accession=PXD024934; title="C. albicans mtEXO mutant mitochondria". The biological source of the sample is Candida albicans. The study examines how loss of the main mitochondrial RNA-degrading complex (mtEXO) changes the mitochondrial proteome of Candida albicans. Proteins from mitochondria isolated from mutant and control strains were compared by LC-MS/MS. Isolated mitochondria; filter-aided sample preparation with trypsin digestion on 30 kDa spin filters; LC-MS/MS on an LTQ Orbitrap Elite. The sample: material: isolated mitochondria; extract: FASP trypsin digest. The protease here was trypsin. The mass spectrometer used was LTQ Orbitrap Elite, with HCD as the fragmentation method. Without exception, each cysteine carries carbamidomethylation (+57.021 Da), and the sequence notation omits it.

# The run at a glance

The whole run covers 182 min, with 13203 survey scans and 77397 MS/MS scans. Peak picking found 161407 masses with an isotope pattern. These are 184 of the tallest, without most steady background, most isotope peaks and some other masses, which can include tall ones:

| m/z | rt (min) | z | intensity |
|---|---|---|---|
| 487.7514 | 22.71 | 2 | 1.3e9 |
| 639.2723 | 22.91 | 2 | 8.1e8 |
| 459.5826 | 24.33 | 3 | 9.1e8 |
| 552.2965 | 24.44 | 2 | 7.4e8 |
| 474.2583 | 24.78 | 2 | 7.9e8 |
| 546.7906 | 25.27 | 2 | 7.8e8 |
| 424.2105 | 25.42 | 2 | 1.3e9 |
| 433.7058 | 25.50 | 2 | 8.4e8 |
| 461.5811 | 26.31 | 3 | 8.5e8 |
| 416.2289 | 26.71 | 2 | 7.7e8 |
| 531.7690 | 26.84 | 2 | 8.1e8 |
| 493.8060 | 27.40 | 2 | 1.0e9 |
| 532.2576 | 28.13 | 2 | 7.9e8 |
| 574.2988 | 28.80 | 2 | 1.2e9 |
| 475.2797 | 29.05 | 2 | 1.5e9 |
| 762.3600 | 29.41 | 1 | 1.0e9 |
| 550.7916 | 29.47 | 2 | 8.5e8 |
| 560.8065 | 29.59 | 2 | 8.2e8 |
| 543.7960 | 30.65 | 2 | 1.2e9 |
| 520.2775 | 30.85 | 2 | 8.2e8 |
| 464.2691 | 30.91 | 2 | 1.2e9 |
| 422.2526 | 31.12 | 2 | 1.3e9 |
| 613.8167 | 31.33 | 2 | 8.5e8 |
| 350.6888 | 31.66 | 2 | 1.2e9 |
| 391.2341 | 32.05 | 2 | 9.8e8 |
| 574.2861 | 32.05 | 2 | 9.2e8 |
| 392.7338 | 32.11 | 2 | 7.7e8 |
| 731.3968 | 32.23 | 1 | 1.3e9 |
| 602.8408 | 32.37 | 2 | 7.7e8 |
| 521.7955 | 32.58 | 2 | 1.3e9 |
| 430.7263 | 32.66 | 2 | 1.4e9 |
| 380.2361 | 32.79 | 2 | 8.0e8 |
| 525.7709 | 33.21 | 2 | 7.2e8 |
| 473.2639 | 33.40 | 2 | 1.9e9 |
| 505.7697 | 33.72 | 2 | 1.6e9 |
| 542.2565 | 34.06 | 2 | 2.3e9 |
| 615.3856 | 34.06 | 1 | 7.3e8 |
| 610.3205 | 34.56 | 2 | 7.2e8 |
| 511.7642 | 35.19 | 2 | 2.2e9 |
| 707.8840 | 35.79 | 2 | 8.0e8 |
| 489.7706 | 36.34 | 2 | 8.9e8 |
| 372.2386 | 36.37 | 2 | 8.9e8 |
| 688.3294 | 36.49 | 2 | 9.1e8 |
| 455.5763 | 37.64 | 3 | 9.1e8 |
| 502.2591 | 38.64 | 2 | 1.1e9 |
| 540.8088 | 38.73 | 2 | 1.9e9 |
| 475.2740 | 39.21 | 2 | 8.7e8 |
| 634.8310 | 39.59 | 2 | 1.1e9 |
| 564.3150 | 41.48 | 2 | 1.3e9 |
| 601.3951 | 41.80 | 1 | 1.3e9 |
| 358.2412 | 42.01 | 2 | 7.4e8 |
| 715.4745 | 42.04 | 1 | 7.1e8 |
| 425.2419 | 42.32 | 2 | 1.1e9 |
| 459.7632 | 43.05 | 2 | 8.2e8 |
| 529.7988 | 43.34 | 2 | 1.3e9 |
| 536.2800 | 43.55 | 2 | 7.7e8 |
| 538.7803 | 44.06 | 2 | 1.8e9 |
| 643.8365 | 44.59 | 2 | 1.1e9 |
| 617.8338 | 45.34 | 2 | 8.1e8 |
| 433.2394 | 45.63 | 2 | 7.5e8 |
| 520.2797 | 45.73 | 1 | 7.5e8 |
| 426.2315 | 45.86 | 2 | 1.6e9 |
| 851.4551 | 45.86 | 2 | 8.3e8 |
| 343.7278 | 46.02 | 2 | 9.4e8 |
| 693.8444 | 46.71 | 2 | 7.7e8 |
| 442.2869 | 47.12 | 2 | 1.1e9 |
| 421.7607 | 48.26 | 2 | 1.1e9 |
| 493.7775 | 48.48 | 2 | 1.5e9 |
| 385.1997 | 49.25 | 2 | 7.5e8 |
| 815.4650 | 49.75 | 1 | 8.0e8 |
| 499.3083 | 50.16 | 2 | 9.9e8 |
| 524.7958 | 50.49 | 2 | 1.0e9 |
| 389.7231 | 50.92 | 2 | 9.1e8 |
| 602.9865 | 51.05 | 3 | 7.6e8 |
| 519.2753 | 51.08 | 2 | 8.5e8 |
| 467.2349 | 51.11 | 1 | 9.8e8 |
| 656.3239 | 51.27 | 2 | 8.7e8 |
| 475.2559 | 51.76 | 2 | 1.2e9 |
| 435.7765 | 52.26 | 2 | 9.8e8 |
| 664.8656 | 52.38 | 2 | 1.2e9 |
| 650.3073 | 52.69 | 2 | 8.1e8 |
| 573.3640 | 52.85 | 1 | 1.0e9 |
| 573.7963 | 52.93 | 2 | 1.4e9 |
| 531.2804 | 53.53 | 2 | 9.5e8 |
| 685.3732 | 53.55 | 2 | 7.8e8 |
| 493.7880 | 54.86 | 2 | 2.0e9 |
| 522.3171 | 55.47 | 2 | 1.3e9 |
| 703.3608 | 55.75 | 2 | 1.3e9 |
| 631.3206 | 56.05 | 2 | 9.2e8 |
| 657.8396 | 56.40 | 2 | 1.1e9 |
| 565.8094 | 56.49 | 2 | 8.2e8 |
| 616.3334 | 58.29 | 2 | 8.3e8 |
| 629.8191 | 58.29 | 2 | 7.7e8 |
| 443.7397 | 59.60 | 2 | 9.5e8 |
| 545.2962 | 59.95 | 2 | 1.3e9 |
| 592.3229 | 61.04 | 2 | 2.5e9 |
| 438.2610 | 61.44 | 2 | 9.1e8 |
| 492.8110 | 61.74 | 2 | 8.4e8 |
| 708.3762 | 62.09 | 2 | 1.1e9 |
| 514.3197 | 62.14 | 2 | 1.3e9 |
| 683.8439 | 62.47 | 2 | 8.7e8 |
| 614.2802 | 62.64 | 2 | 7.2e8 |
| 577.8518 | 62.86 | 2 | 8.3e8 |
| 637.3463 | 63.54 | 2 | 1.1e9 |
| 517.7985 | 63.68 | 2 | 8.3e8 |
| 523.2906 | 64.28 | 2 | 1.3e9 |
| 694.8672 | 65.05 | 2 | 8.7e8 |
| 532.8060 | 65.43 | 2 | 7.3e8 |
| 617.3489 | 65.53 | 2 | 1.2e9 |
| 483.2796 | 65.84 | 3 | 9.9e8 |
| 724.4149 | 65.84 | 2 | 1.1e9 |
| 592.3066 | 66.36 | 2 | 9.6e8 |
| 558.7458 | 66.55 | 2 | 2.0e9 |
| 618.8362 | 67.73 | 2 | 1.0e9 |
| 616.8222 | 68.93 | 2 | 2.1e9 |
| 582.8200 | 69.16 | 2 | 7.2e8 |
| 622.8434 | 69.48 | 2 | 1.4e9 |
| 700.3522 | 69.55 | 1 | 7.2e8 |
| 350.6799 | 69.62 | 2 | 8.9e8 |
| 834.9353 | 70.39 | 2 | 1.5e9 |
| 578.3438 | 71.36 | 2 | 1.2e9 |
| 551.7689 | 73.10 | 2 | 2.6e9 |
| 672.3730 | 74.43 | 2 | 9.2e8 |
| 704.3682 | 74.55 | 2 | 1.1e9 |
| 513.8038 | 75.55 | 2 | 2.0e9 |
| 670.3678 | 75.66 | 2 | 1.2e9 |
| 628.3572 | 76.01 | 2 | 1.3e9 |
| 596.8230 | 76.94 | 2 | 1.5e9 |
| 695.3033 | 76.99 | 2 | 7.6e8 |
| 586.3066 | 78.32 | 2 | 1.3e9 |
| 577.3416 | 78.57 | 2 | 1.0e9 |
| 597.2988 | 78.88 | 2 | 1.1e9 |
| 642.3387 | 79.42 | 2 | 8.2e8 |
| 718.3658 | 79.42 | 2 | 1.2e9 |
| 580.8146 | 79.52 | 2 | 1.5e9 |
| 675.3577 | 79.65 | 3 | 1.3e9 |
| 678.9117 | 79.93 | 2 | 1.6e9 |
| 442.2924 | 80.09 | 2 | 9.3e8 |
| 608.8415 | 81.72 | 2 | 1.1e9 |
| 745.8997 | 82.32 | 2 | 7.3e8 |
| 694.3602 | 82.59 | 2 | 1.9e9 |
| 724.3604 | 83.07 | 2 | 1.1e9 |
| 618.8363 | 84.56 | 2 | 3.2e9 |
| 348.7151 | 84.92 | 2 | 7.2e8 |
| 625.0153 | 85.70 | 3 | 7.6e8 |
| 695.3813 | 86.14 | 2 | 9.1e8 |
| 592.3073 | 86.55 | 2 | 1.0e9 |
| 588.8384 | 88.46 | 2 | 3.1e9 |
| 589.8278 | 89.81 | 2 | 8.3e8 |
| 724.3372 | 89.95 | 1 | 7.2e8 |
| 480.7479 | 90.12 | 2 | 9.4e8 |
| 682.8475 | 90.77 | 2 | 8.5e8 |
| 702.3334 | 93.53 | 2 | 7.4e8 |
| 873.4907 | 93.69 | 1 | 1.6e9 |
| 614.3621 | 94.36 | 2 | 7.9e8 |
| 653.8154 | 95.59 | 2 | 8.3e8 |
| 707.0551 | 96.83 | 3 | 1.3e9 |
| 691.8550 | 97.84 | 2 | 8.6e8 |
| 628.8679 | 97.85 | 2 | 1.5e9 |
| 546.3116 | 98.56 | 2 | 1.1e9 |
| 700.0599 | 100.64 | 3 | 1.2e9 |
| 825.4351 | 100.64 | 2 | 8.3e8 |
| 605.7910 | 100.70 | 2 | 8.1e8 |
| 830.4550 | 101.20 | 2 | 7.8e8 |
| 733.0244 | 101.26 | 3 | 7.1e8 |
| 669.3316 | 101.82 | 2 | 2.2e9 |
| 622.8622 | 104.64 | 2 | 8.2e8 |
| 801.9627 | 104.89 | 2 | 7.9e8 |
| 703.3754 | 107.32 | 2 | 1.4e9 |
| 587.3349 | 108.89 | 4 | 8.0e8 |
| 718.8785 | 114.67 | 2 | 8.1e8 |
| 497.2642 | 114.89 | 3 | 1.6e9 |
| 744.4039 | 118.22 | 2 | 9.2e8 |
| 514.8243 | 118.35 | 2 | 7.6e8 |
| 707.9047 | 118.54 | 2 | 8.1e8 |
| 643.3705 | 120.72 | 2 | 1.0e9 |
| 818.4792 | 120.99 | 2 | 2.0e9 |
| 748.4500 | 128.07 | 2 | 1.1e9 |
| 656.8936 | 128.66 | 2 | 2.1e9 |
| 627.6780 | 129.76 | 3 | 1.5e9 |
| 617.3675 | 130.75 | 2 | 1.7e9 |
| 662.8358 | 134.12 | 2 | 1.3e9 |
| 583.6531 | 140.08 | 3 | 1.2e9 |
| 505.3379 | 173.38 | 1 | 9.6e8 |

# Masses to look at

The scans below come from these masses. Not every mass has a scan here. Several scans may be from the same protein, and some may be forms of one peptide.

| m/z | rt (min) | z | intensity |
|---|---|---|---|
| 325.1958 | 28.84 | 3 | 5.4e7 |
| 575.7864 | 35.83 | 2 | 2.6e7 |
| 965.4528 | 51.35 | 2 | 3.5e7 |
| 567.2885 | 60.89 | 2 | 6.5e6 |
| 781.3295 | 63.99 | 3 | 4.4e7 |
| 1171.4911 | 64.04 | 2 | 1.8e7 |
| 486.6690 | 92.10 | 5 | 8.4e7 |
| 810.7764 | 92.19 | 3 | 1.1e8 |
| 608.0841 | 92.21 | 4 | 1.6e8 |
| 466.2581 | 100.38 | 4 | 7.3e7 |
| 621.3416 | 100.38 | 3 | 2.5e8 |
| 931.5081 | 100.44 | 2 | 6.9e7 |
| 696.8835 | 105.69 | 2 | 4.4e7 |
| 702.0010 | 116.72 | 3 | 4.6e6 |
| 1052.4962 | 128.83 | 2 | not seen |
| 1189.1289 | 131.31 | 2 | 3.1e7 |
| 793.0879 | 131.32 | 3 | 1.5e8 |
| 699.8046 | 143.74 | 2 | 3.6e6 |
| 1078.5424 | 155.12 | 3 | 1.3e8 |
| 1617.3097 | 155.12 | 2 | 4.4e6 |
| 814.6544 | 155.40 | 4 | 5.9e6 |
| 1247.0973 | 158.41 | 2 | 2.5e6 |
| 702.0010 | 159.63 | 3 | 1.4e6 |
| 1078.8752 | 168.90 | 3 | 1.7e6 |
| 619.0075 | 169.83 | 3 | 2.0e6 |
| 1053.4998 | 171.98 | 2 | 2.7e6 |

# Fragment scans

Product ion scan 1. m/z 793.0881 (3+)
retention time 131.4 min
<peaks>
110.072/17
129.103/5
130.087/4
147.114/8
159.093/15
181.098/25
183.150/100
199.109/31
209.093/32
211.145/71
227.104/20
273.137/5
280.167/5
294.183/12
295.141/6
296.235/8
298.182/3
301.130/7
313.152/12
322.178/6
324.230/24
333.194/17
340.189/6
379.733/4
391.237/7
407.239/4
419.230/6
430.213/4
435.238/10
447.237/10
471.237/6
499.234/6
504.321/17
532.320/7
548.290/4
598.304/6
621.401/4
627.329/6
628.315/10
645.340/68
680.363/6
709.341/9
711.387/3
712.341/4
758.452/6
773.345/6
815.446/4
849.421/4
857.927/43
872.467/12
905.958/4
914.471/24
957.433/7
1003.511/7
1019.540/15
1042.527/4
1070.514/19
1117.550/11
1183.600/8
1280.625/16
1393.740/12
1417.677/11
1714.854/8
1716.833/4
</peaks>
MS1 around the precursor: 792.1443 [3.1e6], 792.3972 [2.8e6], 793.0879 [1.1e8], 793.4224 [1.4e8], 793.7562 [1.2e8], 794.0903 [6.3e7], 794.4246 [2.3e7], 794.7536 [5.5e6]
Likeliest peptide: EPIPILPTVHYNMGGIPTNWK [secure, 99%]
Peak assignments:
mz,ion
110.072,H immonium
129.103,y1-18
130.087,y1-17
147.114,y1
159.093,W immonium
183.150,int. PI-28
199.109,a2
209.093,b2-18
211.145,int. PI
227.104,b2
273.137,int. HY-28
295.141,int. PTN-18
301.130,int. HY
313.152,int. PTN
322.178,b3-18
324.230,int. IPI
333.194,y2
340.189,b3
419.230,b4-18
430.213,y3-17
435.238,int. PTVH
447.237,y3
499.234,int. PTNW
532.320,b5-18
548.290,y4
598.304,int. PTVHY
621.401,int. PILPTV
627.329,y5-18
628.315,y5-17
645.340,y5
709.341,y12^2+
712.341,int. PTVHYN
815.446,y7
849.421,y15-17^2+
857.927,y15^2+
872.467,y8
905.958,y16-17^2+
914.471,y16^2+
1003.511,y9
1019.540,y18^2+
1117.550,y10
1280.625,y11
1417.677,y12
1714.854,y15

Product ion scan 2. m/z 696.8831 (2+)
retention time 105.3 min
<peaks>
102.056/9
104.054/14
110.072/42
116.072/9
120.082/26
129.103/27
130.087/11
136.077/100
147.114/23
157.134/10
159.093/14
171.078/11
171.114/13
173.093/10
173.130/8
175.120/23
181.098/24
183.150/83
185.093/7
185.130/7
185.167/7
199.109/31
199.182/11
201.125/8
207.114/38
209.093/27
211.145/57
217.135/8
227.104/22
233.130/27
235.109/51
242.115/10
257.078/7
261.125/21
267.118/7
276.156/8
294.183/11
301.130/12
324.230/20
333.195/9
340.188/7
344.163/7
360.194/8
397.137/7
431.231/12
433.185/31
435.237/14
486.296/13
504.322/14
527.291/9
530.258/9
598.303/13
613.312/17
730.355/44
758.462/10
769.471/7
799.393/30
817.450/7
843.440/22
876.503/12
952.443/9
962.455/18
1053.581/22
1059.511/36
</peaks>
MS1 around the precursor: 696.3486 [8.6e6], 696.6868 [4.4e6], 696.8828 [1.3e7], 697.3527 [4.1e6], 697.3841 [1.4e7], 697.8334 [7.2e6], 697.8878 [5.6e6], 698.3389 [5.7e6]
Relative to scan 1, this peptide measures about 984.49 Da lighter. Recurring here: scan 1's b2 and b3. Moved by the same mass, divided by the ion's charge: that scan's y12 to 433.185 (y3 here), y15 to 730.355 (y6 here), y18^2+ to 527.291 (y9^2+ here).
Likeliest peptide: EPIPILPTVHYN [favoured, 65%]
Peak assignments:
mz,ion
102.056,a1
110.072,H immonium
136.077,Y immonium
199.109,a2
209.093,b2-18
227.104,b2
324.230,int. IPI
340.188,b3
433.185,y3
435.237,int. PTVH
527.291,y9^2+
598.303,int. PTVHY
730.355,y6
843.440,y7
1053.581,y9

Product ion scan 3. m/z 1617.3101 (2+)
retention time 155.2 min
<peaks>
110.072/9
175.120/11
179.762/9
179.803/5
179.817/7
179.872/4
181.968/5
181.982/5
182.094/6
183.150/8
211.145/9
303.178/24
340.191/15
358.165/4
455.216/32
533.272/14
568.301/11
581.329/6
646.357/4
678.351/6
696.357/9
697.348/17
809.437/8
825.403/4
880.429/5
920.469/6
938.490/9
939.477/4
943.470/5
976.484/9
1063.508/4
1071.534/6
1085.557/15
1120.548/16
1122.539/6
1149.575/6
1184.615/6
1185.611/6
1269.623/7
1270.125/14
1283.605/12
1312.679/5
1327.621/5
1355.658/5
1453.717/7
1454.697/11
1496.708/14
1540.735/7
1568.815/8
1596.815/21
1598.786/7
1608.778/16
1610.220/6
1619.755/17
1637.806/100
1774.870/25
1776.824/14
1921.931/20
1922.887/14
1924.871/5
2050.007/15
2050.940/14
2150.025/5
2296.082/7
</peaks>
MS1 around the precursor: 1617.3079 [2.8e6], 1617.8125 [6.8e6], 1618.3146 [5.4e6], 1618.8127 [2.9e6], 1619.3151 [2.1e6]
Likeliest peptide: AGLPLEDLEFVQFHPSGIYGSGCLITEGAR [secure, 99%]
Peak assignments:
mz,ion
110.072,H immonium
175.120,y1
183.150,int. LP-28
211.145,int. LP
303.178,y3
455.216,int. PLED
533.272,y5
568.301,int. PLEDL
581.329,b6
646.357,y6
678.351,b7-18
696.357,b7
809.437,b8
920.469,b9-18
938.490,b9
976.484,y9
1063.508,y10
1085.557,b10
1120.548,y11
1149.575,b22-17^2+
1184.615,b11
1185.611,b11 M+1
1269.623,y23^2+
1270.125,y23^2+ M+1
1283.605,y12
1312.679,b12
1453.717,y14
1496.708,y27^2+
1540.735,y15
1568.815,a14
1596.815,b14
1608.778,p-17^2+
1619.755,y16-18
1637.806,y16
1774.870,y17
1921.931,y18
2050.007,y19
2296.082,y21

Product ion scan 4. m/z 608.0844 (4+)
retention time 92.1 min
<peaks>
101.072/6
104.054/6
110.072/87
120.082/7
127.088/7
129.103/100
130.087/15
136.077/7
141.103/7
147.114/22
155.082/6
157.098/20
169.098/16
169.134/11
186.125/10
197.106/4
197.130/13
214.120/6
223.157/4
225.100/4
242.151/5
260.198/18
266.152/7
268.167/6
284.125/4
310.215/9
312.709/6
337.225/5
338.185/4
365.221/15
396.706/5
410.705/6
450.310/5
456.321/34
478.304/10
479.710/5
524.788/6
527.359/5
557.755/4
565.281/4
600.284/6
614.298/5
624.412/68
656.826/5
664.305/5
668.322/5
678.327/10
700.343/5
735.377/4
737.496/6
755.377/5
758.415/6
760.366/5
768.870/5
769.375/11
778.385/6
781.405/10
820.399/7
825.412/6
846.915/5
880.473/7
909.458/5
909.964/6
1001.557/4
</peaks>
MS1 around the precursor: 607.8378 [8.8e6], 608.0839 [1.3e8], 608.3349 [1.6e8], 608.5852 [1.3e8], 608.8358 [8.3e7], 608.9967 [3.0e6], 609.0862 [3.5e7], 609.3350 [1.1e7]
Likeliest peptide: GVGPEKDHMYLQLSHIPAPVLK [secure, 99%]
Peak assignments:
mz,ion
101.072,Q immonium
104.054,M immonium
110.072,H immonium
127.088,int. GP-28
129.103,a2
130.087,y1-17
136.077,Y immonium
141.103,int. PA-28
147.114,y1
155.082,int. GP
157.098,b2
169.098,int. PA
169.134,int. PV-28
186.125,a3
197.106,int. SH-28
197.130,int. PV
214.120,b3
225.100,int. SH
242.151,int. LQ
260.198,y2
266.152,int. PAP
268.167,int. APV
284.125,int. GPE
310.215,int. PVL
312.709,y6^2+
338.185,int. LSH
365.221,int. PAPV
410.705,b8^2+
456.321,y4
478.304,int. PAPVL
527.359,y5
557.755,b10^2+
614.298,b11^2+
624.412,y6
678.327,b12^2+
737.496,y7
758.415,y20^3+
769.375,b14-18^2+
778.385,b14^2+
820.399,b8
846.915,b15^2+

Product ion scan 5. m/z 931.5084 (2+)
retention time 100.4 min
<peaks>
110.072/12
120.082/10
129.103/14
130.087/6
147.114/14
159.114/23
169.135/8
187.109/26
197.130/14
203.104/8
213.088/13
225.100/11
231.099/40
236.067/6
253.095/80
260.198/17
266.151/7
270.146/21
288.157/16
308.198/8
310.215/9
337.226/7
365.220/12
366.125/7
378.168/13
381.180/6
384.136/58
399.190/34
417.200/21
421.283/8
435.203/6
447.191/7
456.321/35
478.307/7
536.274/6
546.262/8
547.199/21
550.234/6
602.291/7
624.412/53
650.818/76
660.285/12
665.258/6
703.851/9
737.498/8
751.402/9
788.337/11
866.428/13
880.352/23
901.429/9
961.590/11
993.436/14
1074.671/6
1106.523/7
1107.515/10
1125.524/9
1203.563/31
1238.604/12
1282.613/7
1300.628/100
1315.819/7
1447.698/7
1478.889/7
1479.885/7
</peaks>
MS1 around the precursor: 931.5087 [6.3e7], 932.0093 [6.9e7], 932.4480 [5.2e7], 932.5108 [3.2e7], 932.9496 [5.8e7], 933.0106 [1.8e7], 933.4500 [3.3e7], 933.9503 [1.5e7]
Compared with scan 4, this peptide measures about 567.31 Da lighter. Recurring here: that scan's y1, y2, y4, y6 and y7. Shifted by that mass: scan 4's b8 to 253.095 (b2 here).
Likeliest peptide: DHMYLQLSHIPAPVLK [secure, 99%]
Peak assignments:
mz,ion
110.072,H immonium
129.103,y1-18
130.087,y1-17
147.114,y1
225.100,a2
253.095,b2
260.198,y2
266.151,int. PAP
310.215,int. PVL
365.220,int. PAPV
366.125,b3-18
384.136,b3
456.321,y4
478.307,int. PAPVL
547.199,b4
624.412,y6
660.285,b5
703.851,b12^2+
737.498,y7
788.337,b6
901.429,b7
961.590,y9
1074.671,y10
1107.515,b9-18
1125.524,b9
1238.604,b10
1315.819,y12
1478.889,y13
1479.885,y13 M+1
Probable co-eluting peptide: SVTEFPPLLSQDDCQK, 2+, precursor 932.45. Ions: b2 187.109, b3 288.157, b4 417.200, y3 435.203, y4 550.234, y5 665.258, y7 880.352, y8 993.436, y9 1106.523, y11 1300.628, y12 1447.698

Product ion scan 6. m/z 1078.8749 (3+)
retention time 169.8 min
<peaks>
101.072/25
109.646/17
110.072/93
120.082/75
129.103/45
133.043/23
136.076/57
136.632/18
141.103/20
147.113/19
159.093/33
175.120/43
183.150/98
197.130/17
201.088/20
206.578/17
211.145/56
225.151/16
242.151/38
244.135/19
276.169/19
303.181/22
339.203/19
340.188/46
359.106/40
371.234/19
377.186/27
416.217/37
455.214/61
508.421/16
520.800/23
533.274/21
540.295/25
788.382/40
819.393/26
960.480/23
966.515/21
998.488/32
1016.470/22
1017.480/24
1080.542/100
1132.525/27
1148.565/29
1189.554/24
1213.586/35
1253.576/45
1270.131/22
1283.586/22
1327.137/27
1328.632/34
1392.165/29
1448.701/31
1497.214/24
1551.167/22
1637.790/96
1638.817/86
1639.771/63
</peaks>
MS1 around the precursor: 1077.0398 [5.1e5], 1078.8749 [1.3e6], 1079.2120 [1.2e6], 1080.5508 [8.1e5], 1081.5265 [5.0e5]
Likeliest peptide: AGLPLEDLEFVQ(deam)FHPSGIYGSGCLITEGAR [uncertain, 40%]; AGLPLEDLEFVQFHPSGIYGSGCLITEGAR isolated at M+1 [uncertain, 40%]
Peak assignments, taking the likeliest candidate:
mz,ion
101.072,a2
110.072,H immonium
120.082,F immonium
133.043,C(cam) immonium
136.076,Y immonium
175.120,y1
242.151,b3
303.181,y3
339.203,b4
340.188,int. PLE
455.214,int. PLED
533.274,y5
819.393,y16^2+
998.488,y27^3+
1017.480,y19-17^2+
1213.586,y22^2+
1270.131,y23^2+
1283.586,y12
1392.165,y25^2+
1448.701,y26^2+
1497.214,y27^2+
1637.790,y16

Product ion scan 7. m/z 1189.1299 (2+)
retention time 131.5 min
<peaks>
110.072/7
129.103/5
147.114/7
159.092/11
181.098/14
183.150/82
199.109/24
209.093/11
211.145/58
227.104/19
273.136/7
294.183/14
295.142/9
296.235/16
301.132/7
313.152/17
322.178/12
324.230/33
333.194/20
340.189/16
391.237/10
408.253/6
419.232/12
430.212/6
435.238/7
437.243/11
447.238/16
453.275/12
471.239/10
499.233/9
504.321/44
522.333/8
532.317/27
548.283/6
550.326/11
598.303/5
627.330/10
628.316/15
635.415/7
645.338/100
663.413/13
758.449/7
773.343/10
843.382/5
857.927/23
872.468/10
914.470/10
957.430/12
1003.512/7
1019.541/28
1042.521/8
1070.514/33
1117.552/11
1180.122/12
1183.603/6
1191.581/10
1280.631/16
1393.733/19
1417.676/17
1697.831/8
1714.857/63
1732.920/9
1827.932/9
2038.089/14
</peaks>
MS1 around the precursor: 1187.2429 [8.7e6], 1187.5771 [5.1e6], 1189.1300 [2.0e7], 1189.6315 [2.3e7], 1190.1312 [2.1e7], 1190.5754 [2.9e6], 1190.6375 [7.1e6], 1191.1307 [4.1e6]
The same neutral mass as scan 1, at another charge and at about the same time. Recurring here: that scan's y8, y9, y10, y12, y15, y15^2+, y16^2+ and y18^2+.
Likeliest peptide: EPIPILPTVHYNMGGIPTNWK [secure, 99%]
Peak assignments:
mz,ion
110.072,H immonium
129.103,y1-18
147.114,y1
159.092,W immonium
183.150,int. PI-28
199.109,a2
209.093,b2-18
211.145,int. PI
227.104,b2
273.136,int. HY-28
295.142,int. PTN-18
301.132,int. HY
313.152,int. PTN
322.178,b3-18
324.230,int. IPI
333.194,y2
340.189,b3
419.232,b4-18
430.212,y3-17
435.238,int. PTVH
437.243,b4
447.238,y3
499.233,int. PTNW
522.333,a5
532.317,b5-18
548.283,y4
550.326,b5
598.303,int. PTVHY
627.330,y5-18
628.316,y5-17
635.415,a6
645.338,y5
663.413,b6
857.927,y15^2+
872.468,y8
914.470,y16^2+
1003.512,y9
1019.541,y18^2+
1117.552,y10
1180.122,p-18^2+
1417.676,y12
1697.831,y15-17
1714.857,y15
1732.920,b16
1827.932,y16

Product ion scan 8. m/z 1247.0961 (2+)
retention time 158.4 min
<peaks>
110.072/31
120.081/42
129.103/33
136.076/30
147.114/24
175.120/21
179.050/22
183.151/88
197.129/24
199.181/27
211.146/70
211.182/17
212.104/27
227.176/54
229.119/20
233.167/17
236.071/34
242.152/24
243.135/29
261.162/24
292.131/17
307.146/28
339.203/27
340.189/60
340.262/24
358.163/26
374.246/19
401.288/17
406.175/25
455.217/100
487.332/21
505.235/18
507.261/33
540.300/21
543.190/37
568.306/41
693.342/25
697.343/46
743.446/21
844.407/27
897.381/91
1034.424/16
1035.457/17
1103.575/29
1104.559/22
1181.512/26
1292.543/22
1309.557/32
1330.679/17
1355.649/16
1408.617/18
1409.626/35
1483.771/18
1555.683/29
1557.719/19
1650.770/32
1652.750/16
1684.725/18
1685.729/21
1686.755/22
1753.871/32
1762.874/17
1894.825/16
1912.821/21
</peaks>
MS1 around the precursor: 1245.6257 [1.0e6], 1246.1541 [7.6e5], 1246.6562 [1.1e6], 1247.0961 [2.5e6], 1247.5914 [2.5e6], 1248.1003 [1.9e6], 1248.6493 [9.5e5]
Relative to scan 3, the neutral mass is about 740.43 Da lighter. Moved by the same mass: scan 3's y12 to 543.190 (y5 here), y16 to 897.381 (y9 here), y17 to 1034.424 (y10 here), y18 to 1181.512 (y11 here), y19 to 1309.557 (y12 here).
Likeliest peptide: AGLPLEDLEFVQFHPSGIYGSGC [secure, 99%]
Peak assignments:
mz,ion
110.072,H immonium
120.081,F immonium
136.076,Y immonium
179.050,y1
236.071,y2
242.152,b3
339.203,b4
340.189,int. PLE
358.163,int. LED
455.217,int. PLED
543.190,y5
697.343,int. PLEDLE
897.381,y9
1034.424,y10
1181.512,y11
1292.543,y12-17
1309.557,y12
1408.617,y13
1555.683,y14
1684.725,y15
1685.729,y15 M+1
1762.874,b16-18
1894.825,y17-18
1912.821,y17

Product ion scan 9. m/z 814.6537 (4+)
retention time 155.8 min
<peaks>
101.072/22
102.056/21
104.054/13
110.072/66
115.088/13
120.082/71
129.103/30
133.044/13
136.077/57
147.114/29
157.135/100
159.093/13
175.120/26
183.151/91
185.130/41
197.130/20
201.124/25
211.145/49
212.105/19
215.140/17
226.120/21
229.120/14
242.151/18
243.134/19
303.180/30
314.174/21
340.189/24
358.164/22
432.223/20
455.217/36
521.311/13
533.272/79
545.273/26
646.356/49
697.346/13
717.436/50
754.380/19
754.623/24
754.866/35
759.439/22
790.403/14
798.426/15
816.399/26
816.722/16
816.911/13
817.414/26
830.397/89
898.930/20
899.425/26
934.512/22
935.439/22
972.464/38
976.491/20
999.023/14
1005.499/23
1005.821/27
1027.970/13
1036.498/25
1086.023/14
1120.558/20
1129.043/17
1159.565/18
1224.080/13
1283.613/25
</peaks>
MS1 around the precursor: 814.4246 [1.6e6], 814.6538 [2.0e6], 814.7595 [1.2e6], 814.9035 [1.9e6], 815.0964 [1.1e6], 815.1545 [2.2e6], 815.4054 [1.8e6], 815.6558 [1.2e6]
Likeliest peptide: no peptide assigned

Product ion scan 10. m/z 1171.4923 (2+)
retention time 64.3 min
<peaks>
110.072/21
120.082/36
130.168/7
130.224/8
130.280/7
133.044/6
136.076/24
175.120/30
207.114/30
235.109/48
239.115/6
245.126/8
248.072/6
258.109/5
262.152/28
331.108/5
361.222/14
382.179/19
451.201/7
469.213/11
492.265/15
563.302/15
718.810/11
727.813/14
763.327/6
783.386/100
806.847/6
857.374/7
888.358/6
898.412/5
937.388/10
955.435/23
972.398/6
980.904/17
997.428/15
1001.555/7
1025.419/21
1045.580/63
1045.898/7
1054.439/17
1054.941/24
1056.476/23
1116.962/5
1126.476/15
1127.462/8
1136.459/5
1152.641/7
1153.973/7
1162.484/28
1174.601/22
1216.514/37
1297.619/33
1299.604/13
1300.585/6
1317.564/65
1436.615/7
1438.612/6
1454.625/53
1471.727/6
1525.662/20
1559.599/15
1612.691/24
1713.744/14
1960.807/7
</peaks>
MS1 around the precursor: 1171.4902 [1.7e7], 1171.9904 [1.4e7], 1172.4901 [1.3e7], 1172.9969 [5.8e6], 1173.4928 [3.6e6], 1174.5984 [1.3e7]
Likeliest peptide: AYFSCTSAHTCTGDGYAMVSR [secure, 99%]
Peak assignments:
mz,ion
110.072,H immonium
120.082,F immonium
133.044,C(cam) immonium
136.076,Y immonium
175.120,y1
207.114,a2
235.109,b2
239.115,int. HT
245.126,y2-17
248.072,int. SC
262.152,y2
361.222,y3
382.179,b3
451.201,b4-18
469.213,b4
492.265,y4
563.302,y5
718.810,y13-18^2+
727.813,y13^2+
763.327,y14^2+
783.386,y7
806.847,y15^2+
857.374,y16^2+
888.358,b8
898.412,y8
937.388,y17^2+
955.435,y9
972.398,y18-17^2+
980.904,y18^2+
997.428,a9
1025.419,b9
1054.439,y19^2+
1054.941,y19^2+ M+1
1056.476,y10
1126.476,b10
1127.462,y20-17^2+
1162.484,p-18^2+
1216.514,y11
1317.564,y12
1436.615,y13-18
1454.625,y13
1525.662,y14
1559.599,b14
1612.691,y15
1713.744,y16
1960.807,y18

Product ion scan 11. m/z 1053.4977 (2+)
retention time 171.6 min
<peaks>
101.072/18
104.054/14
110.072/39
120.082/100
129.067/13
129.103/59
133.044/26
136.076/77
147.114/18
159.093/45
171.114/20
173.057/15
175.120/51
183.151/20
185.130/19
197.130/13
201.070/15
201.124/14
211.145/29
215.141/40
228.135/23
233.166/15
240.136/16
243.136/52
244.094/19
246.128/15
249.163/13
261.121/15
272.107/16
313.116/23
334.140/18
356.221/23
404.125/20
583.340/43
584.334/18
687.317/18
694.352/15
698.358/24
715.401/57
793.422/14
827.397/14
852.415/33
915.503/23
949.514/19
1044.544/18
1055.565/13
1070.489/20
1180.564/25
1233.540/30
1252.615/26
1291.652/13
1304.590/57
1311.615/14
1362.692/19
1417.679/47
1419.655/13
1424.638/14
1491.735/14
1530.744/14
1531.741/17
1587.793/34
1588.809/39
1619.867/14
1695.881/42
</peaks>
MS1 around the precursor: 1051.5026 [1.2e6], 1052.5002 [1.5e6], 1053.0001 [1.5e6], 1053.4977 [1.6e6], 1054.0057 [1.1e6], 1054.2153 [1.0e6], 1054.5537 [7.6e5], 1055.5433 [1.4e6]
Likeliest peptide: DGACIGIIAYNEEDGTLHR isolated at M+2 [secure, 99%]
Peak assignments:
mz,ion
110.072,H immonium
133.044,C(cam) immonium
136.076,Y immonium
173.057,b2
175.120,y1
244.094,b3
404.125,b4
583.340,y5
687.317,b7
698.358,y6
827.397,y7
1070.489,y9
1233.540,y10
1304.590,y11
1417.679,y12
1530.744,y13
1531.741,y13 M+1
1587.793,y14
1588.809,y14 M+1

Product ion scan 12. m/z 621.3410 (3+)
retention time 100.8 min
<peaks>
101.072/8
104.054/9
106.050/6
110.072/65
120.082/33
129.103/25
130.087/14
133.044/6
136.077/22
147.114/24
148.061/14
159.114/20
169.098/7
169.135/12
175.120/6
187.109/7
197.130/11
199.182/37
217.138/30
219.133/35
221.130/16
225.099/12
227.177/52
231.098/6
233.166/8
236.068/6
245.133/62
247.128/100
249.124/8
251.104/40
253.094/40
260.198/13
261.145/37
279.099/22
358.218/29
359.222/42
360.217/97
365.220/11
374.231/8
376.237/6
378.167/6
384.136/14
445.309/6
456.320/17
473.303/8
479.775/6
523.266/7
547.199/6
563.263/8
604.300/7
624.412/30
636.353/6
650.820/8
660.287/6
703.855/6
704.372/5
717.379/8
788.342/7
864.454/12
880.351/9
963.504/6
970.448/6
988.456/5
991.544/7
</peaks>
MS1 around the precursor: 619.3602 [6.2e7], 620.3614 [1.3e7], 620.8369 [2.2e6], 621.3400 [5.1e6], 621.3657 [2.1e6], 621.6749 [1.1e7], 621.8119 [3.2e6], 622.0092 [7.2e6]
Same neutral mass as scan 5, in a different charge state and at about the same time. The peaks in common include scan 5's b4, b5, b6, b12^2+, y1, y2, y4 and y6.
Likeliest peptide: DHMYLQLSHIPAPVLK [secure, 99%]
Peak assignments:
mz,ion
101.072,Q immonium
104.054,M immonium
110.072,H immonium
129.103,y1-18
130.087,y1-17
136.077,Y immonium
147.114,y1
225.099,a2
253.094,b2
260.198,y2
365.220,int. PAPV
384.136,b3
456.320,y4
547.199,b4
563.263,b9^2+
624.412,y6
660.287,b5
703.855,b12^2+
788.342,b6
970.448,b8-18
988.456,b8
Probable co-eluting peptide: DYVFINVEDK, 2+, precursor 621.31. Ions: b2 279.099, b3 378.167, y5 604.300, y6 717.379, y7 864.454

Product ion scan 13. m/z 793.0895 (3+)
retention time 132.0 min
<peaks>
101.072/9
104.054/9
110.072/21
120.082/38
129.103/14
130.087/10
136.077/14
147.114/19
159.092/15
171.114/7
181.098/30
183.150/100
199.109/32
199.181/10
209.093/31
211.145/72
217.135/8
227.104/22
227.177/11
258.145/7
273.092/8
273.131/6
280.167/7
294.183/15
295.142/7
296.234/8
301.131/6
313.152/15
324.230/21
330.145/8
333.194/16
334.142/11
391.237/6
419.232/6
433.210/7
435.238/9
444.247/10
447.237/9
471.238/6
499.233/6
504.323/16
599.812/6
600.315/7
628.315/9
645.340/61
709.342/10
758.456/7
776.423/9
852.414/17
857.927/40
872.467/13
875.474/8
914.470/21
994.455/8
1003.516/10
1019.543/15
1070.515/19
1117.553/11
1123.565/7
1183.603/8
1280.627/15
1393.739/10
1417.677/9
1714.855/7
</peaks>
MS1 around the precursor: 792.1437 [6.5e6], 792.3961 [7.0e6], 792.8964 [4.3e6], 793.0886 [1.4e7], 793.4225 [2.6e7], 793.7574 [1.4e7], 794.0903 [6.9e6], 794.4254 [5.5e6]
The same neutral mass as scan 7, in a different charge state and at about the same time. Shared peaks include scan 7's y8, y9, y10, y12, y15, y15^2+, y16^2+ and y18^2+.
Likeliest peptide: EPIPILPTVHYNMGGIPTNWK [secure, 99%]
Peak assignments:
mz,ion
104.054,M immonium
110.072,H immonium
129.103,y1-18
130.087,y1-17
136.077,Y immonium
147.114,y1
159.092,W immonium
171.114,int. GI
183.150,int. PI-28
199.109,a2
199.181,int. IL-28
209.093,b2-18
211.145,int. PI
227.104,b2
227.177,int. IL
295.142,int. PTN-18
301.131,int. HY
313.152,int. PTN
324.230,int. IPI
333.194,y2
419.232,b4-18
435.238,int. PTVH
447.237,y3
499.233,int. PTNW
628.315,y5-17
645.340,y5
709.342,y12^2+
857.927,y15^2+
872.467,y8
914.470,y16^2+
1003.516,y9
1019.543,y18^2+
1117.553,y10
1280.627,y11
1417.677,y12
1714.855,y15

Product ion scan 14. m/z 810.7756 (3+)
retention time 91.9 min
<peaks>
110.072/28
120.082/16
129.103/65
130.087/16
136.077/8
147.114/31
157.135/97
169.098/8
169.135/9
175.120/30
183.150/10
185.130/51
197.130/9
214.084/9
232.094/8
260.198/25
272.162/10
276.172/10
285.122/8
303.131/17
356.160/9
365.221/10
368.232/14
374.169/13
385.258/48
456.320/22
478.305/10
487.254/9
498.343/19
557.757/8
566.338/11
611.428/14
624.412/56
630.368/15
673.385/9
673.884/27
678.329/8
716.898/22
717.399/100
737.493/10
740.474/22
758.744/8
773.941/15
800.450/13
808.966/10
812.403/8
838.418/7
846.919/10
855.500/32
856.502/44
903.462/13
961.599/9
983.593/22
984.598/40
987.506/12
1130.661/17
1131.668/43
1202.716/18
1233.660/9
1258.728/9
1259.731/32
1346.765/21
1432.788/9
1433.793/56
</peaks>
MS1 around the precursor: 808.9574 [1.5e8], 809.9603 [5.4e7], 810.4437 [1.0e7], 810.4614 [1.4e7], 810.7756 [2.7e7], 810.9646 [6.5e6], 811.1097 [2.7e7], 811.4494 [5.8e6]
Likeliest peptide: GVGPEKDHMYLQLSHIPAPVLK isolated at M+1 [probable, 90%]
Peak assignments:
mz,ion
110.072,H immonium
129.103,a2
130.087,y1-17
136.077,Y immonium
147.114,y1
260.198,y2
365.221,int. PAPV
456.320,y4
478.305,int. PAPVL
557.757,b10^2+
624.412,y6
678.329,b12^2+
737.493,y7
846.919,b15^2+
903.462,b16^2+
987.506,b18^2+

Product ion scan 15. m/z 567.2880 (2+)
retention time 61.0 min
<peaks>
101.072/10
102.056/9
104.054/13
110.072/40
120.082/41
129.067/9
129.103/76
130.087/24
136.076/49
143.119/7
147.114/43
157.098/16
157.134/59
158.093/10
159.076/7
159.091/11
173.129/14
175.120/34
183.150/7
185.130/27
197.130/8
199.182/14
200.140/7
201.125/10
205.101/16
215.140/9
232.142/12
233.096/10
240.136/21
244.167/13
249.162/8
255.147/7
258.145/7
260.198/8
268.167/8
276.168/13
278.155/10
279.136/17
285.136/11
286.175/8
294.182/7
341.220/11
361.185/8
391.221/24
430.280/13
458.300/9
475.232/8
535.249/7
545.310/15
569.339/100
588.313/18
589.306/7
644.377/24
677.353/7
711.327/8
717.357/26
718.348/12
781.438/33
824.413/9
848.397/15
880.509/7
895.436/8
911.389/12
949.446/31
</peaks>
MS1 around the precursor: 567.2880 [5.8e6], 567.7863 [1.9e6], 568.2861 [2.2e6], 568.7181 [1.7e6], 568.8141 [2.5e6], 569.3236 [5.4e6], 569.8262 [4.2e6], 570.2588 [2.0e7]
Likeliest peptide: AITMEINEGR [secure, 99%]
Peak assignments:
mz,ion
102.056,E immonium
104.054,M immonium
157.134,a2
158.093,y1-17
175.120,y1
185.130,b2
232.142,y2
268.167,b3-18
286.175,b3
361.185,y3
475.232,y4
588.313,y5
717.357,y6
848.397,y7
949.446,y8

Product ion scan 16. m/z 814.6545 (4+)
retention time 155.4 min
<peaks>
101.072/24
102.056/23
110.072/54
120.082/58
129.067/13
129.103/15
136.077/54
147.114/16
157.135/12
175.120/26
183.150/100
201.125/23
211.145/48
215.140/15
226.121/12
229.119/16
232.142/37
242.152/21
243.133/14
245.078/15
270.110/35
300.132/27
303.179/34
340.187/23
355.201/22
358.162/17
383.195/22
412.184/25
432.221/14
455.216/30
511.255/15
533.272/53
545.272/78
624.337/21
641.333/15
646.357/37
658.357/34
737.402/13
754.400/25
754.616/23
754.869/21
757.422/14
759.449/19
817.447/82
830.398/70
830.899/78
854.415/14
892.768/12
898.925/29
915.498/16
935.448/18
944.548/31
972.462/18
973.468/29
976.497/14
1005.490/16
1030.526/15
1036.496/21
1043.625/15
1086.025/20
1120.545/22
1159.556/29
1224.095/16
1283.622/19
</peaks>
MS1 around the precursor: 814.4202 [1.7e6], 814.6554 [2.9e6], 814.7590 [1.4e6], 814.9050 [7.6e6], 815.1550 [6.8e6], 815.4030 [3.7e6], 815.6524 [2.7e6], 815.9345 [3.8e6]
Likeliest peptide: no reliable match

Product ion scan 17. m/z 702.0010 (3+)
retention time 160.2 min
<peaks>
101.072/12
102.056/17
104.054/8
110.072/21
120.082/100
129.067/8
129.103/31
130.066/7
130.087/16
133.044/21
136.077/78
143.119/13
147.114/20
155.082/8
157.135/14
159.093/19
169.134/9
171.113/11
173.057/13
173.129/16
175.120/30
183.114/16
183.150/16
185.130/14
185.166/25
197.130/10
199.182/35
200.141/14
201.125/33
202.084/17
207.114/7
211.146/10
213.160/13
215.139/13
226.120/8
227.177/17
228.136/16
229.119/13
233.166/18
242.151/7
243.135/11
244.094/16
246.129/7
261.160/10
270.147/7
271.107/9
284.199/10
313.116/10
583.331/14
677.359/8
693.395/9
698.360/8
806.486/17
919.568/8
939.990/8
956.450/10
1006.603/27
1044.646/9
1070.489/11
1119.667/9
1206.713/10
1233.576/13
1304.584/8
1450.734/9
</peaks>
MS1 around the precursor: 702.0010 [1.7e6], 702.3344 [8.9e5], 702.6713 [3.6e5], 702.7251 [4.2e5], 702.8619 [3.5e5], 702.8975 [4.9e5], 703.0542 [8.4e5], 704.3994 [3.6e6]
Likeliest peptide: DGACIGIIAYNEEDGTLHR [probable, 90%]
Peak assignments:
mz,ion
102.056,E immonium
110.072,H immonium
133.044,C(cam) immonium
136.077,Y immonium
173.057,b2
175.120,y1
244.094,b3
284.199,int. IGI
583.331,y5
698.360,y6
956.450,y8
1070.489,y9
1304.584,y11

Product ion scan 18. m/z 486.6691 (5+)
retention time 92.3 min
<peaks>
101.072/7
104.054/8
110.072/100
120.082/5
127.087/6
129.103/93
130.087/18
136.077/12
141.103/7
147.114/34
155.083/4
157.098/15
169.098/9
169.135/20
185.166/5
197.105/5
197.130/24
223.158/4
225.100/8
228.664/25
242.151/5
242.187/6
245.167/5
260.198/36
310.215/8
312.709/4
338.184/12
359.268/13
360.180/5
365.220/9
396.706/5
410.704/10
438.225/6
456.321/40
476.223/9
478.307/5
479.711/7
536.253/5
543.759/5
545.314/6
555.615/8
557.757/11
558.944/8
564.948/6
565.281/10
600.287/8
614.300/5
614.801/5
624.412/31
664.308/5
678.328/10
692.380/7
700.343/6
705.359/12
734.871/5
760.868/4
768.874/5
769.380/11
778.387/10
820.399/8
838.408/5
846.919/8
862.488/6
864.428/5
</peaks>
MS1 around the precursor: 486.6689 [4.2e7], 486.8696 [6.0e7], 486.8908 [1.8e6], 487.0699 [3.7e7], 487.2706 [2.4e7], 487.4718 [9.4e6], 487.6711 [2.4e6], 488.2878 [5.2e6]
The same neutral mass as scan 4, in a different charge state and at about the same time. Recurring here: scan 4's b12^2+, b14^2+, b15^2+, y1, y2, y4, y6 and y6^2+.
Likeliest peptide: GVGPEKDHMYLQLSHIPAPVLK [secure, 99%]
Peak assignments:
mz,ion
101.072,Q immonium
104.054,M immonium
110.072,H immonium
127.087,int. GP-28
129.103,a2
130.087,y1-17
136.077,Y immonium
141.103,int. PA-28
147.114,y1
155.083,int. GP
157.098,b2
169.098,int. PA
169.135,int. PV-28
197.105,int. SH-28
197.130,int. PV
225.100,int. SH
228.664,y4^2+
242.151,int. LQ
242.187,y2-18
260.198,y2
310.215,int. PVL
312.709,y6^2+
338.184,int. LSH
359.268,y3
365.220,int. PAPV
410.704,b8^2+
456.321,y4
476.223,b9^2+
478.307,int. PAPVL
557.757,b10^2+
564.948,b15^3+
565.281,b15^3+ M+1
614.300,b11^2+
614.801,b11^2+ M+1
624.412,y6
678.328,b12^2+
734.871,b13^2+
769.380,b14-18^2+
778.387,b14^2+
820.399,b8
838.408,b15-17^2+
846.919,b15^2+

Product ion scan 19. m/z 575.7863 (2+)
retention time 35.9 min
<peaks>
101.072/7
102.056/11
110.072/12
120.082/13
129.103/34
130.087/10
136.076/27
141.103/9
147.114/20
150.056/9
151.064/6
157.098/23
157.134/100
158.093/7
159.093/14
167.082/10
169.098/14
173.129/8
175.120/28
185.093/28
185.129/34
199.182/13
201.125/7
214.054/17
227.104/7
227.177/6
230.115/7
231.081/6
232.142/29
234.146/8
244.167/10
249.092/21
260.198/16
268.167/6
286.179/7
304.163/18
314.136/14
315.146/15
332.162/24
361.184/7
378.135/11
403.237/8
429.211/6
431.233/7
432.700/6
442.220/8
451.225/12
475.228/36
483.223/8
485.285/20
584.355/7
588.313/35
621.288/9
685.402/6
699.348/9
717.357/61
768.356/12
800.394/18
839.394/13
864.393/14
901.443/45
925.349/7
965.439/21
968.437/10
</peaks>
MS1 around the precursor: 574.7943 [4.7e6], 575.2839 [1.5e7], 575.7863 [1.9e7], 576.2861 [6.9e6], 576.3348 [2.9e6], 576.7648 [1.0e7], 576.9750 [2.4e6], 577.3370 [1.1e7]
Likeliest peptide: AITM(ox)EINEGR isolated at M+1 [secure, 99%]
Peak assignments:
mz,ion
102.056,E immonium
157.134,a2
158.093,y1-17
175.120,y1
185.129,b2
232.142,y2
268.167,b3-18
286.179,b3
361.184,y3
378.135,int. TM(ox)E
432.700,y7^2+
451.225,y8-64^2+
475.228,y4
483.223,y8^2+
588.313,y5
699.348,y6-18
717.357,y6
800.394,y7-64
864.393,y7
901.443,y8-64
965.439,y8

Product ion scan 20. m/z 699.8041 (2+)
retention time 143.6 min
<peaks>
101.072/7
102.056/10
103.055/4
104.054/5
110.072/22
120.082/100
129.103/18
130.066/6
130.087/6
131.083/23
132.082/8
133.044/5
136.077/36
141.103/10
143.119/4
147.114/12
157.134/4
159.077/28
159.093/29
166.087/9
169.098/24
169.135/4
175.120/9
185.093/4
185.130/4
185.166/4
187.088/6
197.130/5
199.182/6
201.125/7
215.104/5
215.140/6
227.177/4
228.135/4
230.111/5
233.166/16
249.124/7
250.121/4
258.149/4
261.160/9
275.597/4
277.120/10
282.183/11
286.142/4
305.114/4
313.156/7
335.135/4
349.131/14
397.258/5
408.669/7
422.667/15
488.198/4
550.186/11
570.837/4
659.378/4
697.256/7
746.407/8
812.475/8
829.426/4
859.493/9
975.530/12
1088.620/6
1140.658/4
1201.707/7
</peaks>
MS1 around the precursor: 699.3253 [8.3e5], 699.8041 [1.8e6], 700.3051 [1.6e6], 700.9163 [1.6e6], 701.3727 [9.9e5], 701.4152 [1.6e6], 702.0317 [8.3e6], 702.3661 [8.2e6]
Likeliest peptide: HDCHFFIEFF [favoured, 65%]
Peak assignments:
mz,ion
102.056,E immonium
110.072,H immonium
120.082,F immonium
133.044,C(cam) immonium
166.087,y1
313.156,y2
349.131,b5^2+
422.667,b6^2+
550.186,b4
697.256,b5

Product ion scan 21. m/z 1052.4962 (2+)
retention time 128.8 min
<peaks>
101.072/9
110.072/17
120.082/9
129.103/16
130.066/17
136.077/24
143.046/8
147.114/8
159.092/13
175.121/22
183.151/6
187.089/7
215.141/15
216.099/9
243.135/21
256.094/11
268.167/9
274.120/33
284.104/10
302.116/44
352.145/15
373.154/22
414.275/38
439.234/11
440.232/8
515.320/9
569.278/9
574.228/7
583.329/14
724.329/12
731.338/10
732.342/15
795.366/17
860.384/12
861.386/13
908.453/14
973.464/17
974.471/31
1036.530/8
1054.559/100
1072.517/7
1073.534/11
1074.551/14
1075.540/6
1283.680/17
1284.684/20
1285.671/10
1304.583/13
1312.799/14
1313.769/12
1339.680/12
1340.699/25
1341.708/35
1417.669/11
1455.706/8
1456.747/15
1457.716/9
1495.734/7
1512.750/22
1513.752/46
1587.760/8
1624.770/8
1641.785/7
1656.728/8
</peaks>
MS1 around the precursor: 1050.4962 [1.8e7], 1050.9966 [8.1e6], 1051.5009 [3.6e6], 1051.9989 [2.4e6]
The same neutral mass as scan 17, in a different charge state, but 31 min earlier. Shared peaks include scan 17's y1, y5 and y11.
Likeliest peptide: DGACIGIIAYNEEDGTLHR [probable, 90%]
Peak assignments:
mz,ion
110.072,H immonium
136.077,Y immonium
175.121,y1
216.099,a3
574.228,b6
583.329,y5
1304.583,y11
1417.669,y12
1512.750,y13-18
1587.760,y14

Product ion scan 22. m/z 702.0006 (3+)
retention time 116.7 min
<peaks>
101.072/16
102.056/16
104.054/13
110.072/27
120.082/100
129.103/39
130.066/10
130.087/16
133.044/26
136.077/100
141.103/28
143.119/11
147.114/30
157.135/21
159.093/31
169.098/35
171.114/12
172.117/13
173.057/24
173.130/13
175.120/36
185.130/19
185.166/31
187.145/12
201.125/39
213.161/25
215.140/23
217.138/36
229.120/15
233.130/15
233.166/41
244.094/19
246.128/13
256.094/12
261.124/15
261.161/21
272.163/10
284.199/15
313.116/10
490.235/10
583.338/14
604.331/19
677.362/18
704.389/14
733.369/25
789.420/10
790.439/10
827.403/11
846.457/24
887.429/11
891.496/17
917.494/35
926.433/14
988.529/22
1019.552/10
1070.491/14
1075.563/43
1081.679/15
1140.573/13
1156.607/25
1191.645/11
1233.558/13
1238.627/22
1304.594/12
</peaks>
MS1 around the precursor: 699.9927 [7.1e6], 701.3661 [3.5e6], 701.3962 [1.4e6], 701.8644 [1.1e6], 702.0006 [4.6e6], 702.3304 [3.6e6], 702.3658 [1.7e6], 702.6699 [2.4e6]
Same precursor as scan 17, but 43 min earlier. Shared peaks include that scan's b2, b3, y1, y5, y9 and y11.
Likeliest peptide: DGACIGIIAYNEEDGTLHR [probable, 90%]
Peak assignments:
mz,ion
102.056,E immonium
110.072,H immonium
133.044,C(cam) immonium
136.077,Y immonium
173.057,b2
175.120,y1
244.094,b3
583.338,y5
827.403,y7
1070.491,y9
1233.558,y10
1304.594,y11

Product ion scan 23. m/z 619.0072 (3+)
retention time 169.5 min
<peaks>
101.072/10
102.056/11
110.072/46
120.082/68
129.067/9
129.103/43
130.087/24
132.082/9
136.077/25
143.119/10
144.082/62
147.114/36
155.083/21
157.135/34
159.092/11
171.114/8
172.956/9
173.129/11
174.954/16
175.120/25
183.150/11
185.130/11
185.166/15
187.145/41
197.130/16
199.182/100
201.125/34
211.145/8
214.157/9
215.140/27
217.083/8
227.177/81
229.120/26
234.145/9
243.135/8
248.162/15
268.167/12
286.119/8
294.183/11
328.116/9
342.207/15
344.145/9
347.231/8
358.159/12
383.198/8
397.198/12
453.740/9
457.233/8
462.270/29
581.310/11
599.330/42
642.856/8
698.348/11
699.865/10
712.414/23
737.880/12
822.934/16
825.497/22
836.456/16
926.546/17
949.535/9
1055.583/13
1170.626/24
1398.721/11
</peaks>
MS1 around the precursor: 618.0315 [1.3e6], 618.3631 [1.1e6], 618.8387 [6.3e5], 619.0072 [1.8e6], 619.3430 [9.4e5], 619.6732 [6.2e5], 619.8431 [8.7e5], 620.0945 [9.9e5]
Likeliest peptide: LPGISETAHIFAGVDVTK [probable, 90%]
Peak assignments:
mz,ion
102.056,E immonium
110.072,H immonium
120.082,F immonium
129.103,y1-18
130.087,y1-17
147.114,y1
183.150,a2
211.145,b2
248.162,y2
268.167,b3
347.231,y3
453.740,b9^2+
581.310,y17^3+
737.880,y14^2+
822.934,y16^2+
836.456,y8
949.535,y9

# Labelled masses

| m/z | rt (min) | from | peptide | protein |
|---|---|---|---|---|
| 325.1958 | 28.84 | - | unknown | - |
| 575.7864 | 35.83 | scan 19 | AITM(ox)EINEGR isolated at M+1 | SDH12 |
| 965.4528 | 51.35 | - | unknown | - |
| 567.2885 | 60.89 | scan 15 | AITMEINEGR | SDH12 |
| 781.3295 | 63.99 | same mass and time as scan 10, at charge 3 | AYFSCTSAHTCTGDGYAMVSR | SDH12 |
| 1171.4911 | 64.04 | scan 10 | AYFSCTSAHTCTGDGYAMVSR | SDH12 |
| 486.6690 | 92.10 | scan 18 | GVGPEKDHMYLQLSHIPAPVLK | SDH12 |
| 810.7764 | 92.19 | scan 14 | GVGPEKDHMYLQLSHIPAPVLK isolated at M+1 | SDH12 |
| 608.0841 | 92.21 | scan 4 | GVGPEKDHMYLQLSHIPAPVLK | SDH12 |
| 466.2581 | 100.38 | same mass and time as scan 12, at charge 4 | DHMYLQLSHIPAPVLK | SDH12 |
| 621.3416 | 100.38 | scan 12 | DHMYLQLSHIPAPVLK | SDH12 |
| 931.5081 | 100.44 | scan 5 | DHMYLQLSHIPAPVLK | SDH12 |
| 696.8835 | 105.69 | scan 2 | EPIPILPTVHYN (uncertain) | SDH12, if the peptide is right |
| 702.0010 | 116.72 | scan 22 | DGACIGIIAYNEEDGTLHR | SDH12 |
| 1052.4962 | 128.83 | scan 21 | DGACIGIIAYNEEDGTLHR | SDH12 |
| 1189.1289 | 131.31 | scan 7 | EPIPILPTVHYNMGGIPTNWK | SDH12 |
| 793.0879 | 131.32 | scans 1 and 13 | EPIPILPTVHYNMGGIPTNWK | SDH12 |
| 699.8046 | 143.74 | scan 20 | HDCHFFIEFF (uncertain) | SDH12, if the peptide is right |
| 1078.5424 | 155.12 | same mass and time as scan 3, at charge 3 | AGLPLEDLEFVQFHPSGIYGSGCLITEGAR | SDH12 |
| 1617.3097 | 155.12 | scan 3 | AGLPLEDLEFVQFHPSGIYGSGCLITEGAR | SDH12 |
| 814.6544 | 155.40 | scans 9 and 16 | unknown | - |
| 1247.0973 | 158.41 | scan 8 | AGLPLEDLEFVQFHPSGIYGSGC | SDH12 |
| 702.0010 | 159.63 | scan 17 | DGACIGIIAYNEEDGTLHR | SDH12 |
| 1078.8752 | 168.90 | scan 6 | AGLPLEDLEFVQ(deam)FHPSGIYGSGCLITEGAR (only a guess) | SDH12, if the peptide is right |
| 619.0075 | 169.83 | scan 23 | LPGISETAHIFAGVDVTK | SDH12 |
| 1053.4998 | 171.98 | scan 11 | DGACIGIIAYNEEDGTLHR isolated at M+2 | SDH12 |

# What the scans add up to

- Scans 1, 3, 4, 5, 7, 8, 10, 11, 12, 13, 14, 15, 17, 18, 19, 21, 22 and 23: 9 peptides of Succinate dehydrogenase [ubiquinone] flavoprotein subunit, mitochondrial (SDH12, Q5A1E8). These scans cover residues 221-239, 255-305, 339-370 and 373-411 of its 641 residues. Scans 2, 6 and 20 may belong here too.